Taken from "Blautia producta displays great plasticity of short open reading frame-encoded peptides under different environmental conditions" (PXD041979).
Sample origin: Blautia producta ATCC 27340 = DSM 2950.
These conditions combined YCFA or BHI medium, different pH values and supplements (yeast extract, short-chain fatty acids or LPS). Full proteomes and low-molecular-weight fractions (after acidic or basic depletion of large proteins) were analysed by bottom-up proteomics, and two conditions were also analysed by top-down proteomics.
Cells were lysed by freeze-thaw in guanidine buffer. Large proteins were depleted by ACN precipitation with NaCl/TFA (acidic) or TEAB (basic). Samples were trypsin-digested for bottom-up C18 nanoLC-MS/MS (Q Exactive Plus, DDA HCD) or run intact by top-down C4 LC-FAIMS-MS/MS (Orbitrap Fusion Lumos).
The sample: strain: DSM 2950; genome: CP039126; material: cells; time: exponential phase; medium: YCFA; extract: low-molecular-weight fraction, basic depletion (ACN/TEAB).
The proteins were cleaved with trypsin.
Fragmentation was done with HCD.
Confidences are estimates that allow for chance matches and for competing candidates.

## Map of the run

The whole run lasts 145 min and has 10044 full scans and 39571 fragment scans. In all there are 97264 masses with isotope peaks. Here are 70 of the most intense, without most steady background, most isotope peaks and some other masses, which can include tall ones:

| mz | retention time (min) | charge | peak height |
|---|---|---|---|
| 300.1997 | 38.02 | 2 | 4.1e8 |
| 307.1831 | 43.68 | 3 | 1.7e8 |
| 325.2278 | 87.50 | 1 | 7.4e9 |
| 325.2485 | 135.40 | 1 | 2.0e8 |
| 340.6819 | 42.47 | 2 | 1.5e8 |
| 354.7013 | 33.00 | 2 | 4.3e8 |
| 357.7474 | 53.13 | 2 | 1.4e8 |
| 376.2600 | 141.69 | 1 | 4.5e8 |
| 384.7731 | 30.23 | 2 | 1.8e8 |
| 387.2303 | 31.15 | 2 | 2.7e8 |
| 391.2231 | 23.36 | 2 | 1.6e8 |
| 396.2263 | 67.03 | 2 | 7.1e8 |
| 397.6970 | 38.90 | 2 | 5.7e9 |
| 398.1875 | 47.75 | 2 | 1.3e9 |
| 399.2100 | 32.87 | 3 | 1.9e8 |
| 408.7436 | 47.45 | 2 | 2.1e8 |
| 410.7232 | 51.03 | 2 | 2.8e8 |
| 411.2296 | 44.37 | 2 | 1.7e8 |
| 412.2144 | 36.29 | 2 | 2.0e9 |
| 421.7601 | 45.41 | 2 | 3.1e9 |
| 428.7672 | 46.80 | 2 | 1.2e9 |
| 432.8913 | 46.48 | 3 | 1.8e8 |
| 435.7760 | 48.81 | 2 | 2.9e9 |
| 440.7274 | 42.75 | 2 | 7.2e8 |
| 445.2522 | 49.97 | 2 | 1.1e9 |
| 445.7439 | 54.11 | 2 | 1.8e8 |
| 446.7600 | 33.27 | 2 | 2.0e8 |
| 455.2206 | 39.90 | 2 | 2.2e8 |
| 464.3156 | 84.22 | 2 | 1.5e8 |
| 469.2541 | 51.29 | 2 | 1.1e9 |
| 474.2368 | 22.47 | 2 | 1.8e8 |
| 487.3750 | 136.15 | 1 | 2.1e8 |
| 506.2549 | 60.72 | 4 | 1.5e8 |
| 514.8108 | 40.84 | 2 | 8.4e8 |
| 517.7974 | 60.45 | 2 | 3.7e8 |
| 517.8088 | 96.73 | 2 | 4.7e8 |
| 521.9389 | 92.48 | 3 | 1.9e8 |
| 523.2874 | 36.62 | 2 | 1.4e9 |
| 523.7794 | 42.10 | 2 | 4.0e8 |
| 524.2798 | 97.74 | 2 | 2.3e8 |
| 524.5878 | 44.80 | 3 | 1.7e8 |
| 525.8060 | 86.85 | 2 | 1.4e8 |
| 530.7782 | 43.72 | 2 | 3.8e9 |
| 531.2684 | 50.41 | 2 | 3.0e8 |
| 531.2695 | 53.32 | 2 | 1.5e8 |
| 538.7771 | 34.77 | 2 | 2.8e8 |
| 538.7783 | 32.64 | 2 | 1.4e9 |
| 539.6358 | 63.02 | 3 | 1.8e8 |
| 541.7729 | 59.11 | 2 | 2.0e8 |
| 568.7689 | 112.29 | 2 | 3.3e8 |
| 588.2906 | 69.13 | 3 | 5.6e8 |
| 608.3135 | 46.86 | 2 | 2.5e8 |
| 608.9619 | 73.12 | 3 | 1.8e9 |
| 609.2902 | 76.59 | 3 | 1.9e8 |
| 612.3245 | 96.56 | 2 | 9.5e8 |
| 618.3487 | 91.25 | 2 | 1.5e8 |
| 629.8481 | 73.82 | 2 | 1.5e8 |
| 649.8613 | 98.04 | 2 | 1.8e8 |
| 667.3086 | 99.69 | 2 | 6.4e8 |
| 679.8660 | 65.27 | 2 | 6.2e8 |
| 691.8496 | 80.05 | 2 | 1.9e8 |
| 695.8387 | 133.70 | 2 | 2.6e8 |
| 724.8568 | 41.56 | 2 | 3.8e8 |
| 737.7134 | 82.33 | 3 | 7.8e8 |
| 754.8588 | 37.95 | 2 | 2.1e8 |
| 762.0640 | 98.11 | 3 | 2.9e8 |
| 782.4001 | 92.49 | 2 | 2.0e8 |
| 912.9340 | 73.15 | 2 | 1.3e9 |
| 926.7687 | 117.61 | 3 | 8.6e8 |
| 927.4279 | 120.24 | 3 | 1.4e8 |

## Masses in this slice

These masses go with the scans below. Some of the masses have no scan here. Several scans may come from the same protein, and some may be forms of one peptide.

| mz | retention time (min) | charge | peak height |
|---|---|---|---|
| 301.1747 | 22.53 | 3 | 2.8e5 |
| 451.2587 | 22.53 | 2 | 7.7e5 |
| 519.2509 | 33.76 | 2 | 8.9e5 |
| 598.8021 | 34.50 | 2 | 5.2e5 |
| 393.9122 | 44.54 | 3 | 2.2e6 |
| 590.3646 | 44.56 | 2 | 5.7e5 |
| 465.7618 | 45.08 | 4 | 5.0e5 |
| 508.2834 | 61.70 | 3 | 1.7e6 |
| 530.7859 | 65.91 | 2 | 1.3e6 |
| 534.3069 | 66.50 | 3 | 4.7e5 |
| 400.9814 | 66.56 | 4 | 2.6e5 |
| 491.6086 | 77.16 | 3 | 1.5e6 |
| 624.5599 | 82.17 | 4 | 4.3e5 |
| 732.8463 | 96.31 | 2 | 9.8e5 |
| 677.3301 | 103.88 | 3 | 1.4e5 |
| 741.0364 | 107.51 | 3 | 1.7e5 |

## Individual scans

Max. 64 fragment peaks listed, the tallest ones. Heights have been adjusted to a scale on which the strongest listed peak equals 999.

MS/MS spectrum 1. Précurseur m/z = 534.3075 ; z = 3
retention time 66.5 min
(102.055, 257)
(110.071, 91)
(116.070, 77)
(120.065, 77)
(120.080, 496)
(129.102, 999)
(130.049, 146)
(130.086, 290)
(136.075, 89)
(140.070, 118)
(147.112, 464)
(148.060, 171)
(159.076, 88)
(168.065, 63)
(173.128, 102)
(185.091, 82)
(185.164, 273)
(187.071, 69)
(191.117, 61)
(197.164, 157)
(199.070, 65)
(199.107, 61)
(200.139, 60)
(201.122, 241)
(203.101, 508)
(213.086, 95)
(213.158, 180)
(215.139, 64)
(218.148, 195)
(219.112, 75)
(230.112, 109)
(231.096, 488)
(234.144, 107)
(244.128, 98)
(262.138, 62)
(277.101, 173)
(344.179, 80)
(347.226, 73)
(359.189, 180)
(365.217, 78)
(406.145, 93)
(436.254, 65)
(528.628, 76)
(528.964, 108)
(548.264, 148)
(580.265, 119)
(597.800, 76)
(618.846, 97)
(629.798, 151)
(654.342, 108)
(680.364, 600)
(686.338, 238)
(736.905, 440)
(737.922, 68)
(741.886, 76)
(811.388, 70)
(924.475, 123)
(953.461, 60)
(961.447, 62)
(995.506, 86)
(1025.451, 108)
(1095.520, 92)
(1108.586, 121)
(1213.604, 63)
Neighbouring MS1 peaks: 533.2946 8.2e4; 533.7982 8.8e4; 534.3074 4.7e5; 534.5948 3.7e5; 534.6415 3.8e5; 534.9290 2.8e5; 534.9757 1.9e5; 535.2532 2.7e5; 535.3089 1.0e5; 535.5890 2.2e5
Best hit: KIVDRPDEVLAFAK (prob. 90%)
From: HAD family hydrolase (GXM18_06550, A0ABX6J8N1)
Fragment matches: [(147.112, "y1 +K"), (218.148, "y2 +A"), (365.217, "y3 +F"), (436.254, "y4 +A"), (680.364, "y12^2+"), (736.905, "y13^2+ +I"), (618.846, "b11^2+"), (129.102, "y1-H2O"), (130.086, "y1-NH3"), (200.139, "y2-H2O"), (201.122, "y2-NH3"), (528.628, "prec-NH3^3+"), (102.055, "imm(E)"), (120.080, "imm(F)"), (528.964, "prec-NH3^3+ iso1")]

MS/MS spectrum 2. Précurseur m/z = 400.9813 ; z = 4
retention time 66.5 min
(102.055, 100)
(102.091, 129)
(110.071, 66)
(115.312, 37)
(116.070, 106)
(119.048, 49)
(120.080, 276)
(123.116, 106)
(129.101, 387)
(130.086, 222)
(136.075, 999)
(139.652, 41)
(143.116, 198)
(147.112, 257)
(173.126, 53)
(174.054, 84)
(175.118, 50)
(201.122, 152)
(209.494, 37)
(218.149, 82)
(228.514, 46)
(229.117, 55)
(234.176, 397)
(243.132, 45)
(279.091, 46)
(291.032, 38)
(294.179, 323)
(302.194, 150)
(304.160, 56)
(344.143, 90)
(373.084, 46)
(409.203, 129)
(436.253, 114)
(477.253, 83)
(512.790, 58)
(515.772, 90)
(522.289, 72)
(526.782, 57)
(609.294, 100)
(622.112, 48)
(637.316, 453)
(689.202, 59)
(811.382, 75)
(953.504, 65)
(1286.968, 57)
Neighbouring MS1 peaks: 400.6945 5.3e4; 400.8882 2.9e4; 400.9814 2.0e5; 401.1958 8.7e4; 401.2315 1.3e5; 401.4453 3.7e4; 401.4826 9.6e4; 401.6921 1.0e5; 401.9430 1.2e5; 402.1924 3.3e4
Same neutral mass as scan 1, at another charge and at about the same time. Recurring here: that scan's y1, y2 and y4.
Best hit: KIVDRPDEVLAFAK (prob. 90%)
From: HAD family hydrolase (GXM18_06550, A0ABX6J8N1)
Fragment matches: [(147.112, "y1 +K"), (218.149, "y2 +A"), (436.253, "y4 +AF"), (953.504, "b8"), (477.253, "b8^2+"), (526.782, "b9^2+ +V"), (129.101, "y1-H2O"), (130.086, "y1-NH3"), (201.122, "y2-NH3"), (344.143, "internal-DEV"), (102.055, "imm(E)"), (120.080, "imm(F)")]

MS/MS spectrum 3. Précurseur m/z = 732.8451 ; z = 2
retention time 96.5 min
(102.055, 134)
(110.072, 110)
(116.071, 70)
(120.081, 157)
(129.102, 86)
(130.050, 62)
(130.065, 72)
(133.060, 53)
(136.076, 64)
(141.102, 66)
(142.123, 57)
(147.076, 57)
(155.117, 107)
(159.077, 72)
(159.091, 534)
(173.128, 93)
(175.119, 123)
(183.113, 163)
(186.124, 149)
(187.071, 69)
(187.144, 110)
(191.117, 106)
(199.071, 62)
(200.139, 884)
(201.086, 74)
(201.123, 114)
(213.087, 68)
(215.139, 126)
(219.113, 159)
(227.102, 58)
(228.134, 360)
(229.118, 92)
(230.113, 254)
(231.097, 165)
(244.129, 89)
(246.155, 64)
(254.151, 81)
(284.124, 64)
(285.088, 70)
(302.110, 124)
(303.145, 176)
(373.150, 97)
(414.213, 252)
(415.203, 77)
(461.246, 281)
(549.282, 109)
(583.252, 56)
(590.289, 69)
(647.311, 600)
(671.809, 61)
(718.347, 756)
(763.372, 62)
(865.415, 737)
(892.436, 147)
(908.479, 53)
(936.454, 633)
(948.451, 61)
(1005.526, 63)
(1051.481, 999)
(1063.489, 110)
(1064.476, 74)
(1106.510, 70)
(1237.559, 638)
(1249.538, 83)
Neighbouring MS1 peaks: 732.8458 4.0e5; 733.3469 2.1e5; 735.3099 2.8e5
Best hit: NLWDAFAGESQAR (prob. 99%)
From: Rubrerythrin family protein (GXM18_15305, A0ABX6J9F1)
Fragment matches: [(175.119, "y1 +R"), (246.155, "y2 +A"), (461.246, "y4 +SQ"), (590.289, "y5 +E"), (647.311, "y6 +G"), (718.347, "y7 +A"), (865.415, "y8 +F"), (936.454, "y9 +A"), (1051.481, "y10 +D"), (1237.559, "y11 +W"), (228.134, "b2 +NL"), (414.213, "b3 +W"), (583.252, "b5-NH3"), (200.139, "a2"), (159.077, "internal-DA-CO"), (187.071, "internal-DA"), (191.117, "internal-AF-CO"), (219.113, "internal-AF"), (373.150, "internal-WDA"), (102.055, "imm(E)"), (120.081, "imm(F)"), (159.091, "imm(W)")]

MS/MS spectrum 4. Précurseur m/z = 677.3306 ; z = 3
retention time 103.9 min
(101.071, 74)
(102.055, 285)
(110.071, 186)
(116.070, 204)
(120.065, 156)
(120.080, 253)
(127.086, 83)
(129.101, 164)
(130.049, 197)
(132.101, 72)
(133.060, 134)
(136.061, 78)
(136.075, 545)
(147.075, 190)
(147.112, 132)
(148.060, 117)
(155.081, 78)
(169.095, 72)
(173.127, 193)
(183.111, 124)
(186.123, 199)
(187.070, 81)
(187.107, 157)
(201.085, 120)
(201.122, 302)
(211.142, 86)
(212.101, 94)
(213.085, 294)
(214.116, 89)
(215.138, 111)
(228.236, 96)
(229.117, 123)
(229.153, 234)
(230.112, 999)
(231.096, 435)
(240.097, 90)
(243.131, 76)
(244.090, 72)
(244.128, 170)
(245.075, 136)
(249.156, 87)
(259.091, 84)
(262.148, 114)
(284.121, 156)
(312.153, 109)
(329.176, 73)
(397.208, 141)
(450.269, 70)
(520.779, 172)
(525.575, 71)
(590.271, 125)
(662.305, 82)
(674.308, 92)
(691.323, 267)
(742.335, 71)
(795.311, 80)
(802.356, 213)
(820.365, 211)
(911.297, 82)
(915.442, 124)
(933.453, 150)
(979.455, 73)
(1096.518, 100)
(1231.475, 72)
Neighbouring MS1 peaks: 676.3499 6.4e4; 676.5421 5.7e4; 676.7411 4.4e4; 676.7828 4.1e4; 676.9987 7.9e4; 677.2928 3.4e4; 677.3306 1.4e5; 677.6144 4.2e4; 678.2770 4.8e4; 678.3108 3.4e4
Best hit: AGYEQLASLYLETADQEK via the M+1 peak (prob. 90%)
From: Rubrerythrin family protein (GXM18_15305, A0ABX6J9F1)
Fragment matches: [(147.112, "y1 +K"), (590.271, "y5"), (691.323, "y6 +T"), (820.365, "y7 +E"), (979.455, "y17^2+"), (662.305, "b6"), (933.453, "b9 +ASL"), (1096.518, "b10 +Y"), (129.101, "y1-H2O"), (674.308, "y6-NH3"), (802.356, "y7-H2O"), (915.442, "b9-H2O"), (101.071, "a2"), (102.055, "imm(E)"), (136.075, "imm(Y)")]

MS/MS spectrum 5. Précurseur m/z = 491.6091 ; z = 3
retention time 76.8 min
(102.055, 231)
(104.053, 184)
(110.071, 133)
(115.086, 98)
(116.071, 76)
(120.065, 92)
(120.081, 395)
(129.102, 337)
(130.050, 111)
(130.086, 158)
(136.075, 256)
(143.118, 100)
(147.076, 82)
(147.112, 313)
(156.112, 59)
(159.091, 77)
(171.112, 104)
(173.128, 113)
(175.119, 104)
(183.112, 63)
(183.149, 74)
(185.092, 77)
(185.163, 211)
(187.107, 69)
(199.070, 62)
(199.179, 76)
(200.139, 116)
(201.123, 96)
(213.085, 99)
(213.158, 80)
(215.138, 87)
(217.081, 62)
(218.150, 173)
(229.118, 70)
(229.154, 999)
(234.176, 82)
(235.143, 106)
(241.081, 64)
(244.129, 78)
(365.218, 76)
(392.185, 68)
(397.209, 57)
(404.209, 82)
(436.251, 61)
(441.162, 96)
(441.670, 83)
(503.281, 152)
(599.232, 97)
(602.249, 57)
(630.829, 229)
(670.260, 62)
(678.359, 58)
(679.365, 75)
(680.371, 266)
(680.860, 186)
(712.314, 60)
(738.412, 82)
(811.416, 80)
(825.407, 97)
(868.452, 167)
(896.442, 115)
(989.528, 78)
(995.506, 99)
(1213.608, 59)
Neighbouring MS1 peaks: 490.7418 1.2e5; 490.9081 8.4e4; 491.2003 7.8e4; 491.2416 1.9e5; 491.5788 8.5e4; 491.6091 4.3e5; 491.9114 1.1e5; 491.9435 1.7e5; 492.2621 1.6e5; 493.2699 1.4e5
Against scan 2, the neutral mass is about 128.09 Da lighter. Shared peaks include scan 2's y1, y2 and y4. Moved by the same mass: scan 2's b8 to 825.407 (b7 here).
Best hit: IVDRPDEVLAFAK (prob. 99%)
From: HAD family hydrolase (GXM18_06550, A0ABX6J8N1)
Fragment matches: [(147.112, "y1 +K"), (218.150, "y2 +A"), (365.218, "y3 +F"), (183.112, "y3^2+"), (436.251, "y4 +A"), (989.528, "y9"), (630.829, "y11^2+ +DR"), (680.371, "y12^2+ +V"), (213.158, "b2 +IV"), (825.407, "b7"), (129.102, "y1-H2O"), (130.086, "y1-NH3"), (200.139, "y2-H2O"), (201.123, "y2-NH3"), (678.359, "b6-H2O"), (185.163, "a2"), (102.055, "imm(E)"), (120.081, "imm(F)")]

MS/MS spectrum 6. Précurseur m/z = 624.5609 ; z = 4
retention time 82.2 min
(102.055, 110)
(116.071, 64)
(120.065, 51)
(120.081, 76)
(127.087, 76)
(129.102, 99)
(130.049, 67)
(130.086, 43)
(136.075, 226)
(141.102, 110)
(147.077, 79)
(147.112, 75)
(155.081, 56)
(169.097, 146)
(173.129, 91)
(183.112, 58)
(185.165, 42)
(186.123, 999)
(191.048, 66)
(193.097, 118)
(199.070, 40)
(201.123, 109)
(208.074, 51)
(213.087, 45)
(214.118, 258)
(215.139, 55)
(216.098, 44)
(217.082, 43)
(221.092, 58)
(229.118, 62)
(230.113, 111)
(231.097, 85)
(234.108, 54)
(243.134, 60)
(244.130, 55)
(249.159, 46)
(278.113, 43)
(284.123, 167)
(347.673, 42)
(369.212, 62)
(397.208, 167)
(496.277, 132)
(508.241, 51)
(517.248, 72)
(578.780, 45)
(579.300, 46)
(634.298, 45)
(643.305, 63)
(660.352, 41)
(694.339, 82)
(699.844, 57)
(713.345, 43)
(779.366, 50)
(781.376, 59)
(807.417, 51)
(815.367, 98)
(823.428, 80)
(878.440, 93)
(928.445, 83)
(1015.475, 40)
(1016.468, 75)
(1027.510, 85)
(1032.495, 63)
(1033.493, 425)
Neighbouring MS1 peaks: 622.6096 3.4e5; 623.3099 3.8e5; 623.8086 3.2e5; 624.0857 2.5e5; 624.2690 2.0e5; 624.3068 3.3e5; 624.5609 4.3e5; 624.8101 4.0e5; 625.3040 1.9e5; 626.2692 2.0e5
Best hit: AGYEQLASLYLETADQEKEHAK via the M+1 peak (prob. 60%)
From: Rubrerythrin family protein (GXM18_15305, A0ABX6J9F1), if the peptide is right
Fragment matches: [(147.112, "y1 +K"), (578.780, "y10^2+"), (643.305, "y11^2+ +E"), (699.844, "y12^2+ +L"), (781.376, "y13^2+ +Y"), (129.102, "y1-H2O"), (130.086, "y1-NH3"), (201.123, "y2-NH3"), (634.298, "y11-H2O^2+"), (102.055, "imm(E)"), (136.075, "imm(Y)")]

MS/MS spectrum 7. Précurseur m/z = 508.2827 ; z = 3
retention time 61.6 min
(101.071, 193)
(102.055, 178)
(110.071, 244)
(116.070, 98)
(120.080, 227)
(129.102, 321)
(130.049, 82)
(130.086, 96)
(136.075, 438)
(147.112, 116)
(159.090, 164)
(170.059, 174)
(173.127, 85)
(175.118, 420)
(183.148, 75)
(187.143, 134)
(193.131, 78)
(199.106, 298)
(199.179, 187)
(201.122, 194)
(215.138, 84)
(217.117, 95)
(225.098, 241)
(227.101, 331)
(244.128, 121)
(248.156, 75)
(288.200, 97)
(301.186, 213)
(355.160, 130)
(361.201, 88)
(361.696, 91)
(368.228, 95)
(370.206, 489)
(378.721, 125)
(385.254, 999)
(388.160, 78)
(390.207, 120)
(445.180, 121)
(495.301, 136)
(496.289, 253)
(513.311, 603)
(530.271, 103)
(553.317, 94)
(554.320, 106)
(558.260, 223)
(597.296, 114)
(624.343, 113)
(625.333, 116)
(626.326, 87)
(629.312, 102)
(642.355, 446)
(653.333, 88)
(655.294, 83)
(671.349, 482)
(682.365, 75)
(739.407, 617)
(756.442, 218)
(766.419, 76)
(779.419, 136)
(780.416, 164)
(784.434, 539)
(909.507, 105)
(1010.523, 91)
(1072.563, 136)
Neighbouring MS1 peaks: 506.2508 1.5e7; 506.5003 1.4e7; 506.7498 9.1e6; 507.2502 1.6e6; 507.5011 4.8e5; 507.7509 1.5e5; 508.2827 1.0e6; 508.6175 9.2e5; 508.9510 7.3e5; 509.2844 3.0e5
Best hit: LLSHYGLPEQPIR (prob. 99%)
From: HAD family hydrolase (GXM18_06550, A0ABX6J8N1)
Fragment matches: [(175.118, "y1 +R"), (288.200, "y2 +I"), (385.254, "y3 +P"), (193.131, "y3^2+"), (513.311, "y4 +Q"), (642.355, "y5 +E"), (739.407, "y6 +P"), (370.206, "y6^2+"), (909.507, "y8 +GL"), (1072.563, "y9 +Y"), (671.349, "b6"), (784.434, "b7 +L"), (1010.523, "b9 +PE"), (368.228, "y3-NH3"), (495.301, "y4-H2O"), (496.289, "y4-NH3"), (624.343, "y5-H2O"), (625.333, "y5-NH3"), (361.201, "y6-H2O^2+"), (361.696, "y6-NH3^2+"), (653.333, "b6-H2O"), (766.419, "b7-H2O"), (199.179, "a2"), (173.127, "internal-LS-CO"), (199.106, "internal-PE-CO"), (201.122, "internal-LS"), (225.098, "internal-SH"), (227.101, "internal-PE"), (355.160, "internal-PEQ"), (388.160, "internal-SHY"), (445.180, "internal-SHYG"), (101.071, "imm(Q)"), (102.055, "imm(E)"), (110.071, "imm(H)"), (136.075, "imm(Y)")]

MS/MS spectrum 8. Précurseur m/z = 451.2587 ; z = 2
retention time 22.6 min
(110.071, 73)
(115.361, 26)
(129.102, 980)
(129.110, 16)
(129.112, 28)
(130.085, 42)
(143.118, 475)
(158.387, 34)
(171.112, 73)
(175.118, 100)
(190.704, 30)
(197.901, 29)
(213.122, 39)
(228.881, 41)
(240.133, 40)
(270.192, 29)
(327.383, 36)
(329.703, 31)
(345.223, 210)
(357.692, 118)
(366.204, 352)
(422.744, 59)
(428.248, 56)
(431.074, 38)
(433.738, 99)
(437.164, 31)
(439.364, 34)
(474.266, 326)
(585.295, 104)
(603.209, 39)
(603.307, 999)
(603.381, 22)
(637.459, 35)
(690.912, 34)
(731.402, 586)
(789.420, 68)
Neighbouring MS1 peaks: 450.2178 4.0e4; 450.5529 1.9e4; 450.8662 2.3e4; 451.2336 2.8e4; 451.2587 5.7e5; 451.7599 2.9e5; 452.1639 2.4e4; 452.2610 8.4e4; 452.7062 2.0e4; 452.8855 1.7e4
Best hit: GLKEEGIR (prob. 99%)
From: HAD family hydrolase (GXM18_06550, A0ABX6J8N1)
Fragment matches: [(175.118, "y1 +R"), (345.223, "y3 +GI"), (474.266, "y4 +E"), (603.307, "y5 +E"), (731.402, "y6 +K"), (366.204, "y6^2+"), (422.744, "y7^2+ +L"), (171.112, "b2 +GL"), (428.248, "b4 +KE"), (270.192, "y2-H2O"), (585.295, "y5-H2O"), (357.692, "y6-NH3^2+"), (143.118, "a2"), (129.112, "imm(R)")]

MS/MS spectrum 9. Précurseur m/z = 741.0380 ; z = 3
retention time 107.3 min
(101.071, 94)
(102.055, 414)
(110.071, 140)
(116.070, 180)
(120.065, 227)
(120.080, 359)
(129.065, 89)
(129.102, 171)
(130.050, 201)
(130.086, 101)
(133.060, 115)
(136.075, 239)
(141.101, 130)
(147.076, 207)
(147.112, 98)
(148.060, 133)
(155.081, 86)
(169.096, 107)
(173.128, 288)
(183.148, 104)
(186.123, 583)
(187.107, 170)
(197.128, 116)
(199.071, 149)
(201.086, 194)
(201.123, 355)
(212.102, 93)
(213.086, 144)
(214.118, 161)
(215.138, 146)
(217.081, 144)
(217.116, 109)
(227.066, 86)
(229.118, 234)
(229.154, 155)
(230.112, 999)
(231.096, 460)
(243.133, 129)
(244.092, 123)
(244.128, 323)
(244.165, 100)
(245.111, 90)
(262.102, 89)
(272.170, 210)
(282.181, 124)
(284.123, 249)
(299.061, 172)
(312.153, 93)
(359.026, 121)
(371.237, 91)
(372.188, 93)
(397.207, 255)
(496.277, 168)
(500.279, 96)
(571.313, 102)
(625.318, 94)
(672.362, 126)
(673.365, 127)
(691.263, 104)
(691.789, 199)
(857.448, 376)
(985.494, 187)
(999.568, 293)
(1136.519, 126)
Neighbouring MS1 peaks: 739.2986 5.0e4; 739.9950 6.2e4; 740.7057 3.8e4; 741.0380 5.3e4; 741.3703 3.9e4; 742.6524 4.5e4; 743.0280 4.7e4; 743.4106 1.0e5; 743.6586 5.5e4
Best hit: QIFGEGLFDEVQGQTAEVPR via the M+1 peak (prob. 90%)
From: HAD family hydrolase (GXM18_06550, A0ABX6J8N1)
Fragment matches: [(272.170, "y2 +PR"), (371.237, "y3 +V"), (186.123, "y3^2+"), (500.279, "y4 +E"), (571.313, "y5 +A"), (672.362, "y6 +T"), (857.448, "y8 +GQ"), (985.494, "y9 +Q"), (1136.519, "b10"), (372.188, "b3-NH3"), (101.071, "a1"), (244.092, "internal-GEG"), (397.207, "internal-AEVP"), (102.055, "imm(E)"), (120.080, "imm(F)"), (673.365, "y6 iso1")]

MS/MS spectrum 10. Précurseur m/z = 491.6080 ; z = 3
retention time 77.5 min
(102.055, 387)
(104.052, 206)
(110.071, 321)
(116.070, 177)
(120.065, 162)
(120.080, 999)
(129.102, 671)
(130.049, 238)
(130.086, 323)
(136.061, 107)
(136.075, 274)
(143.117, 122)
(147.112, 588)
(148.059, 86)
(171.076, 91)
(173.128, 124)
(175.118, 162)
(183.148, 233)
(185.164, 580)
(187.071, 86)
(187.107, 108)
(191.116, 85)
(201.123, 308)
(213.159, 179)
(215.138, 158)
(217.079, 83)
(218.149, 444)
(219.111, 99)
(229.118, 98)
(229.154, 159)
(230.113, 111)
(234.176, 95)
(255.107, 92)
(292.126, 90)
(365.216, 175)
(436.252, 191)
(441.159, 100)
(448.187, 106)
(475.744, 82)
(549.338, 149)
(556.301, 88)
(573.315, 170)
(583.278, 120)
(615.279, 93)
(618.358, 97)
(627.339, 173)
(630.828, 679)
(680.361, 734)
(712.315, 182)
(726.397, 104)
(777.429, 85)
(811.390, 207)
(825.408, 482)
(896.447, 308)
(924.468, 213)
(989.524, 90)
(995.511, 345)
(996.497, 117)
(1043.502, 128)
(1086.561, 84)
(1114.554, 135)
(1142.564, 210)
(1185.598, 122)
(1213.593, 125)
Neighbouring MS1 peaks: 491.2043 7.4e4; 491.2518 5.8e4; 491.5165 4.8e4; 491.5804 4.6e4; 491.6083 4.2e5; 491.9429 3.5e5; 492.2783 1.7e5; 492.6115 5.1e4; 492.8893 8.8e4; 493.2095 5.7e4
Same precursor as scan 5. Shared peaks include scan 5's b7, y1, y2, y3, y4, y9, y11^2+ and y12^2+.
Best hit: IVDRPDEVLAFAK (prob. 99%)
From: HAD family hydrolase (GXM18_06550, A0ABX6J8N1)
Fragment matches: [(147.112, "y1 +K"), (218.149, "y2 +A"), (365.216, "y3 +F"), (436.252, "y4 +A"), (549.338, "y5 +L"), (989.524, "y9"), (573.315, "y10^2+ +R"), (630.828, "y11^2+ +D"), (680.361, "y12^2+ +V"), (213.159, "b2 +IV"), (825.408, "b7"), (924.468, "b8 +V"), (129.102, "y1-H2O"), (130.086, "y1-NH3"), (201.123, "y2-NH3"), (185.164, "a2"), (191.116, "internal-AF-CO"), (219.111, "internal-AF"), (229.118, "internal-EV"), (102.055, "imm(E)"), (120.080, "imm(F)")]

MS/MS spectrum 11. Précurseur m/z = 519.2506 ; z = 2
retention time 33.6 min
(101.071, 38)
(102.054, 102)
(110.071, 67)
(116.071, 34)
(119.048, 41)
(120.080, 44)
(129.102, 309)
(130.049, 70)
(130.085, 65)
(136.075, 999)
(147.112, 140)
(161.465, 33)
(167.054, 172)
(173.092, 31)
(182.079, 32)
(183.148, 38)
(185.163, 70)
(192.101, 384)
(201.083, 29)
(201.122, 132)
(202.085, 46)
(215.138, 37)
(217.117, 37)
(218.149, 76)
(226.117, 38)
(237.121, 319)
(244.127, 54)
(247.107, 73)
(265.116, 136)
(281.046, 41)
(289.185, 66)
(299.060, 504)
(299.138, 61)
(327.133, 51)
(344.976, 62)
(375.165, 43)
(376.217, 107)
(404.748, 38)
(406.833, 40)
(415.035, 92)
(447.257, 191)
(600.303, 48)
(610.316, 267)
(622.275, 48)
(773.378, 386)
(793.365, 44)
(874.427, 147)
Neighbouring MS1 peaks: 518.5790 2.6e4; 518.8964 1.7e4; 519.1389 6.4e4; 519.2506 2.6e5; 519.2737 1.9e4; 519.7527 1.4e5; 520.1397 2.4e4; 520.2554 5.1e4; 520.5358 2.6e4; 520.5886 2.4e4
Best hit: YTYYASAAK (prob. 99%)
From: Rubrerythrin family protein (GXM18_15305, A0ABX6J9F1)
Fragment matches: [(147.112, "y1 +K"), (218.149, "y2 +A"), (289.185, "y3 +A"), (376.217, "y4 +S"), (447.257, "y5 +A"), (610.316, "y6 +Y"), (773.378, "y7 +Y"), (874.427, "y8 +T"), (265.116, "b2 +YT"), (129.102, "y1-H2O"), (130.085, "y1-NH3"), (201.122, "y2-NH3"), (247.107, "b2-H2O"), (237.121, "a2"), (299.138, "internal-YY-CO"), (327.133, "internal-YY"), (136.075, "imm(Y)")]

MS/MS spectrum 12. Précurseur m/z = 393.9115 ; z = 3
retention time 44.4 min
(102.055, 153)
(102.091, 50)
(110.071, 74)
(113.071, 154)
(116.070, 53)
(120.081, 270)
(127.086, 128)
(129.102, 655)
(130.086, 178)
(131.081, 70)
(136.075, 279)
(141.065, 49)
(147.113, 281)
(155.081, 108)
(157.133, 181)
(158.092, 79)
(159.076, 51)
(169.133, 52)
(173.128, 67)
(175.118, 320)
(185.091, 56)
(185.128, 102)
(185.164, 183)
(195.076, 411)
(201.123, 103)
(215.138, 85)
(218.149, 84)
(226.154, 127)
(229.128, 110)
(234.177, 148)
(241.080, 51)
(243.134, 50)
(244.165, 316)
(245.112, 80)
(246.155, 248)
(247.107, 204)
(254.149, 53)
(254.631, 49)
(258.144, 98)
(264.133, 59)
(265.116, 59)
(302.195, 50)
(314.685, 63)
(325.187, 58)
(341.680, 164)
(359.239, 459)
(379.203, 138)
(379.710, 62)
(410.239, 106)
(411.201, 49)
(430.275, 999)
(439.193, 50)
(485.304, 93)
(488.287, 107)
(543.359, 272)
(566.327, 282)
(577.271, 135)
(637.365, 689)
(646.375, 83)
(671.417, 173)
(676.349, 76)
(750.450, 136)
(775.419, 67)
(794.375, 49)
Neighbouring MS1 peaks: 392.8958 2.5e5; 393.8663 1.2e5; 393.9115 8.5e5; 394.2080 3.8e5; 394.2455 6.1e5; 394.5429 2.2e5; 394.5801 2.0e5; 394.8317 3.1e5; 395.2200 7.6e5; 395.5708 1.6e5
Best hit: KPSPVGALAIAR (prob. 99%)
From: HAD family hydrolase (GXM18_06550, A0ABX6J8N1)
Fragment matches: [(175.118, "y1 +R"), (246.155, "y2 +A"), (359.239, "y3 +I"), (430.275, "y4 +A"), (543.359, "y5 +L"), (671.417, "y7 +GA"), (226.154, "b2 +KP"), (410.239, "b4 +SP"), (566.327, "b6 +VG"), (637.365, "b7 +A"), (750.450, "b8 +L"), (158.092, "y1-NH3"), (229.128, "y2-NH3"), (254.149, "internal-PVG"), (325.187, "internal-PVGA")]

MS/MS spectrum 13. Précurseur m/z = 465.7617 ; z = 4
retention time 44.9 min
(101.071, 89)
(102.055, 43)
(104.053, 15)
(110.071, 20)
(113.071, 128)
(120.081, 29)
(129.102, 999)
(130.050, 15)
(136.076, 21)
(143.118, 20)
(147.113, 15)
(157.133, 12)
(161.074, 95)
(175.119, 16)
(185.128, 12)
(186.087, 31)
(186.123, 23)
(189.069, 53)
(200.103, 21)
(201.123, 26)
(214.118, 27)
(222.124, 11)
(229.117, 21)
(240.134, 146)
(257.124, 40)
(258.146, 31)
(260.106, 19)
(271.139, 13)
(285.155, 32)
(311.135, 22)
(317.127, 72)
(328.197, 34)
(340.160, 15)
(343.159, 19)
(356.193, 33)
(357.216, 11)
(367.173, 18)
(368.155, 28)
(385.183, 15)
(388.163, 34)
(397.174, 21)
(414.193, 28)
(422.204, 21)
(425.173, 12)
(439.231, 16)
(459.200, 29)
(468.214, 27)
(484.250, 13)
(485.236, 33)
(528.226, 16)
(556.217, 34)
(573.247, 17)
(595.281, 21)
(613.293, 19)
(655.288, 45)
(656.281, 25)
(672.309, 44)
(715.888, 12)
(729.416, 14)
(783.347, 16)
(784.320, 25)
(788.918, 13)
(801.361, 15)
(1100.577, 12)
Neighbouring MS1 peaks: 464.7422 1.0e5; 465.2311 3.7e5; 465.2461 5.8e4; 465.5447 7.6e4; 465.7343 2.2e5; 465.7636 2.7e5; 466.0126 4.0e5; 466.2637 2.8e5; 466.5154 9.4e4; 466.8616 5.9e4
Best hit: IAVFSNKPHHAAVDVVR (prob. 90%)
From: HAD family hydrolase (GXM18_06550, A0ABX6J8N1)
Fragment matches: [(175.119, "y1 +R"), (729.416, "y7"), (1100.577, "y10 +PHH"), (788.918, "y14^2+"), (185.128, "b2 +IA"), (157.133, "a2"), (110.071, "imm(H)"), (120.081, "imm(F)")]

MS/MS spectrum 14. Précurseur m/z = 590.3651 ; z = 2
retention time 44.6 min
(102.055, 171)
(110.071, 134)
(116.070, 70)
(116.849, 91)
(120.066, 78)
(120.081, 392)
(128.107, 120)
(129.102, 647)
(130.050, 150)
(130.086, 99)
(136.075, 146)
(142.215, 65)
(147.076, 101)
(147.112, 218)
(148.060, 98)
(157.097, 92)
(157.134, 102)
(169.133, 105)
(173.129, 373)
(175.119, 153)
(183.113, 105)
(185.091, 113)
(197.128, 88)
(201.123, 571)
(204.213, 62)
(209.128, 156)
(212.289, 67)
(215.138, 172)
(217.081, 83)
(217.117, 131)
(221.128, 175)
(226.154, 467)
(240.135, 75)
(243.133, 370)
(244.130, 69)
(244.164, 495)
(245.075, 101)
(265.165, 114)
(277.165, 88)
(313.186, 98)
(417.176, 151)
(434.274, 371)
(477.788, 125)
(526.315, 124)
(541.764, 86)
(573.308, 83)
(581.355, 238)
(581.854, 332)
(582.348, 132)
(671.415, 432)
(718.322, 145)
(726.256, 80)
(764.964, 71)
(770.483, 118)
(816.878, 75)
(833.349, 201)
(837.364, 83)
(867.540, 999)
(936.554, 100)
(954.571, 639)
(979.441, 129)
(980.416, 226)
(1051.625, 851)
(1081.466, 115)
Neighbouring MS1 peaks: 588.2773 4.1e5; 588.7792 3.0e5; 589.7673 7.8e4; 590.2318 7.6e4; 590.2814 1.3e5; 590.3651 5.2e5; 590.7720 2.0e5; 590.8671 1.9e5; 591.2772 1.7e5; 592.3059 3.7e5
Same neutral mass as scan 12, at another charge and at about the same time. Recurring here: scan 12's b2, y1 and y7.
Best hit: KPSPVGALAIAR (prob. 99%)
From: HAD family hydrolase (GXM18_06550, A0ABX6J8N1)
Fragment matches: [(175.119, "y1 +R"), (671.415, "y7"), (770.483, "y8 +V"), (867.540, "y9 +P"), (434.274, "y9^2+"), (954.571, "y10 +S"), (477.788, "y10^2+"), (1051.625, "y11 +P"), (526.315, "y11^2+"), (226.154, "b2 +KP"), (313.186, "b3 +S"), (936.554, "y10-H2O"), (209.128, "b2-NH3"), (581.355, "prec-H2O^2+"), (581.854, "prec-NH3^2+"), (129.102, "internal-VG-CO"), (157.097, "internal-VG"), (169.133, "internal-PV-CO"), (185.091, "internal-PS"), (197.128, "internal-PV")]

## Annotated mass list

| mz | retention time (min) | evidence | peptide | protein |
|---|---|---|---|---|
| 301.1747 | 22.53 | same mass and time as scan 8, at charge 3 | GLKEEGIR | HAD family hydrolase (A0ABX6J8N1) |
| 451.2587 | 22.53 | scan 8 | GLKEEGIR | HAD family hydrolase (A0ABX6J8N1) |
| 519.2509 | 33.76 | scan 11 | YTYYASAAK | Rubrerythrin family protein (A0ABX6J9F1) |
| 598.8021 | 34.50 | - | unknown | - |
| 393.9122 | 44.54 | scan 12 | KPSPVGALAIAR | HAD family hydrolase (A0ABX6J8N1) |
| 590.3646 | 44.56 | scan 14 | KPSPVGALAIAR | HAD family hydrolase (A0ABX6J8N1) |
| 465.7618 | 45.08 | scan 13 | IAVFSNKPHHAAVDVVR | HAD family hydrolase (A0ABX6J8N1) |
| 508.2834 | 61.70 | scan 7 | LLSHYGLPEQPIR | HAD family hydrolase (A0ABX6J8N1) |
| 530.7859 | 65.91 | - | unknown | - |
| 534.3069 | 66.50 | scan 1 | KIVDRPDEVLAFAK | HAD family hydrolase (A0ABX6J8N1) |
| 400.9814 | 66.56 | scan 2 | KIVDRPDEVLAFAK | HAD family hydrolase (A0ABX6J8N1) |
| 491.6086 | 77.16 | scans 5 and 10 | IVDRPDEVLAFAK | HAD family hydrolase (A0ABX6J8N1) |
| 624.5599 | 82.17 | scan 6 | AGYEQLASLYLETADQEKEHAK via the M+1 peak (uncertain) | Rubrerythrin family protein (A0ABX6J9F1), if the peptide is right |
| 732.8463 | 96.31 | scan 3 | NLWDAFAGESQAR | Rubrerythrin family protein (A0ABX6J9F1) |
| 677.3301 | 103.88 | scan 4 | AGYEQLASLYLETADQEK via the M+1 peak | Rubrerythrin family protein (A0ABX6J9F1) |
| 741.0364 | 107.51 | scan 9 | QIFGEGLFDEVQGQTAEVPR via the M+1 peak | HAD family hydrolase (A0ABX6J8N1) |

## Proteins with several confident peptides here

- Scans 1, 2, 5, 7, 8, 9, 10, 12, 13 and 14: 7 peptides of HAD family hydrolase (GXM18_06550, A0ABX6J8N1). These scans cover residues 27-39, 99-155 and 204-217 of its 227 residues.
- Scans 3, 4 and 11: 3 peptides of Rubrerythrin family protein (GXM18_15305, A0ABX6J9F1). These scans cover residues 12-24, 27-35 and 37-54 of its 178 residues. Scan 6 may belong here too.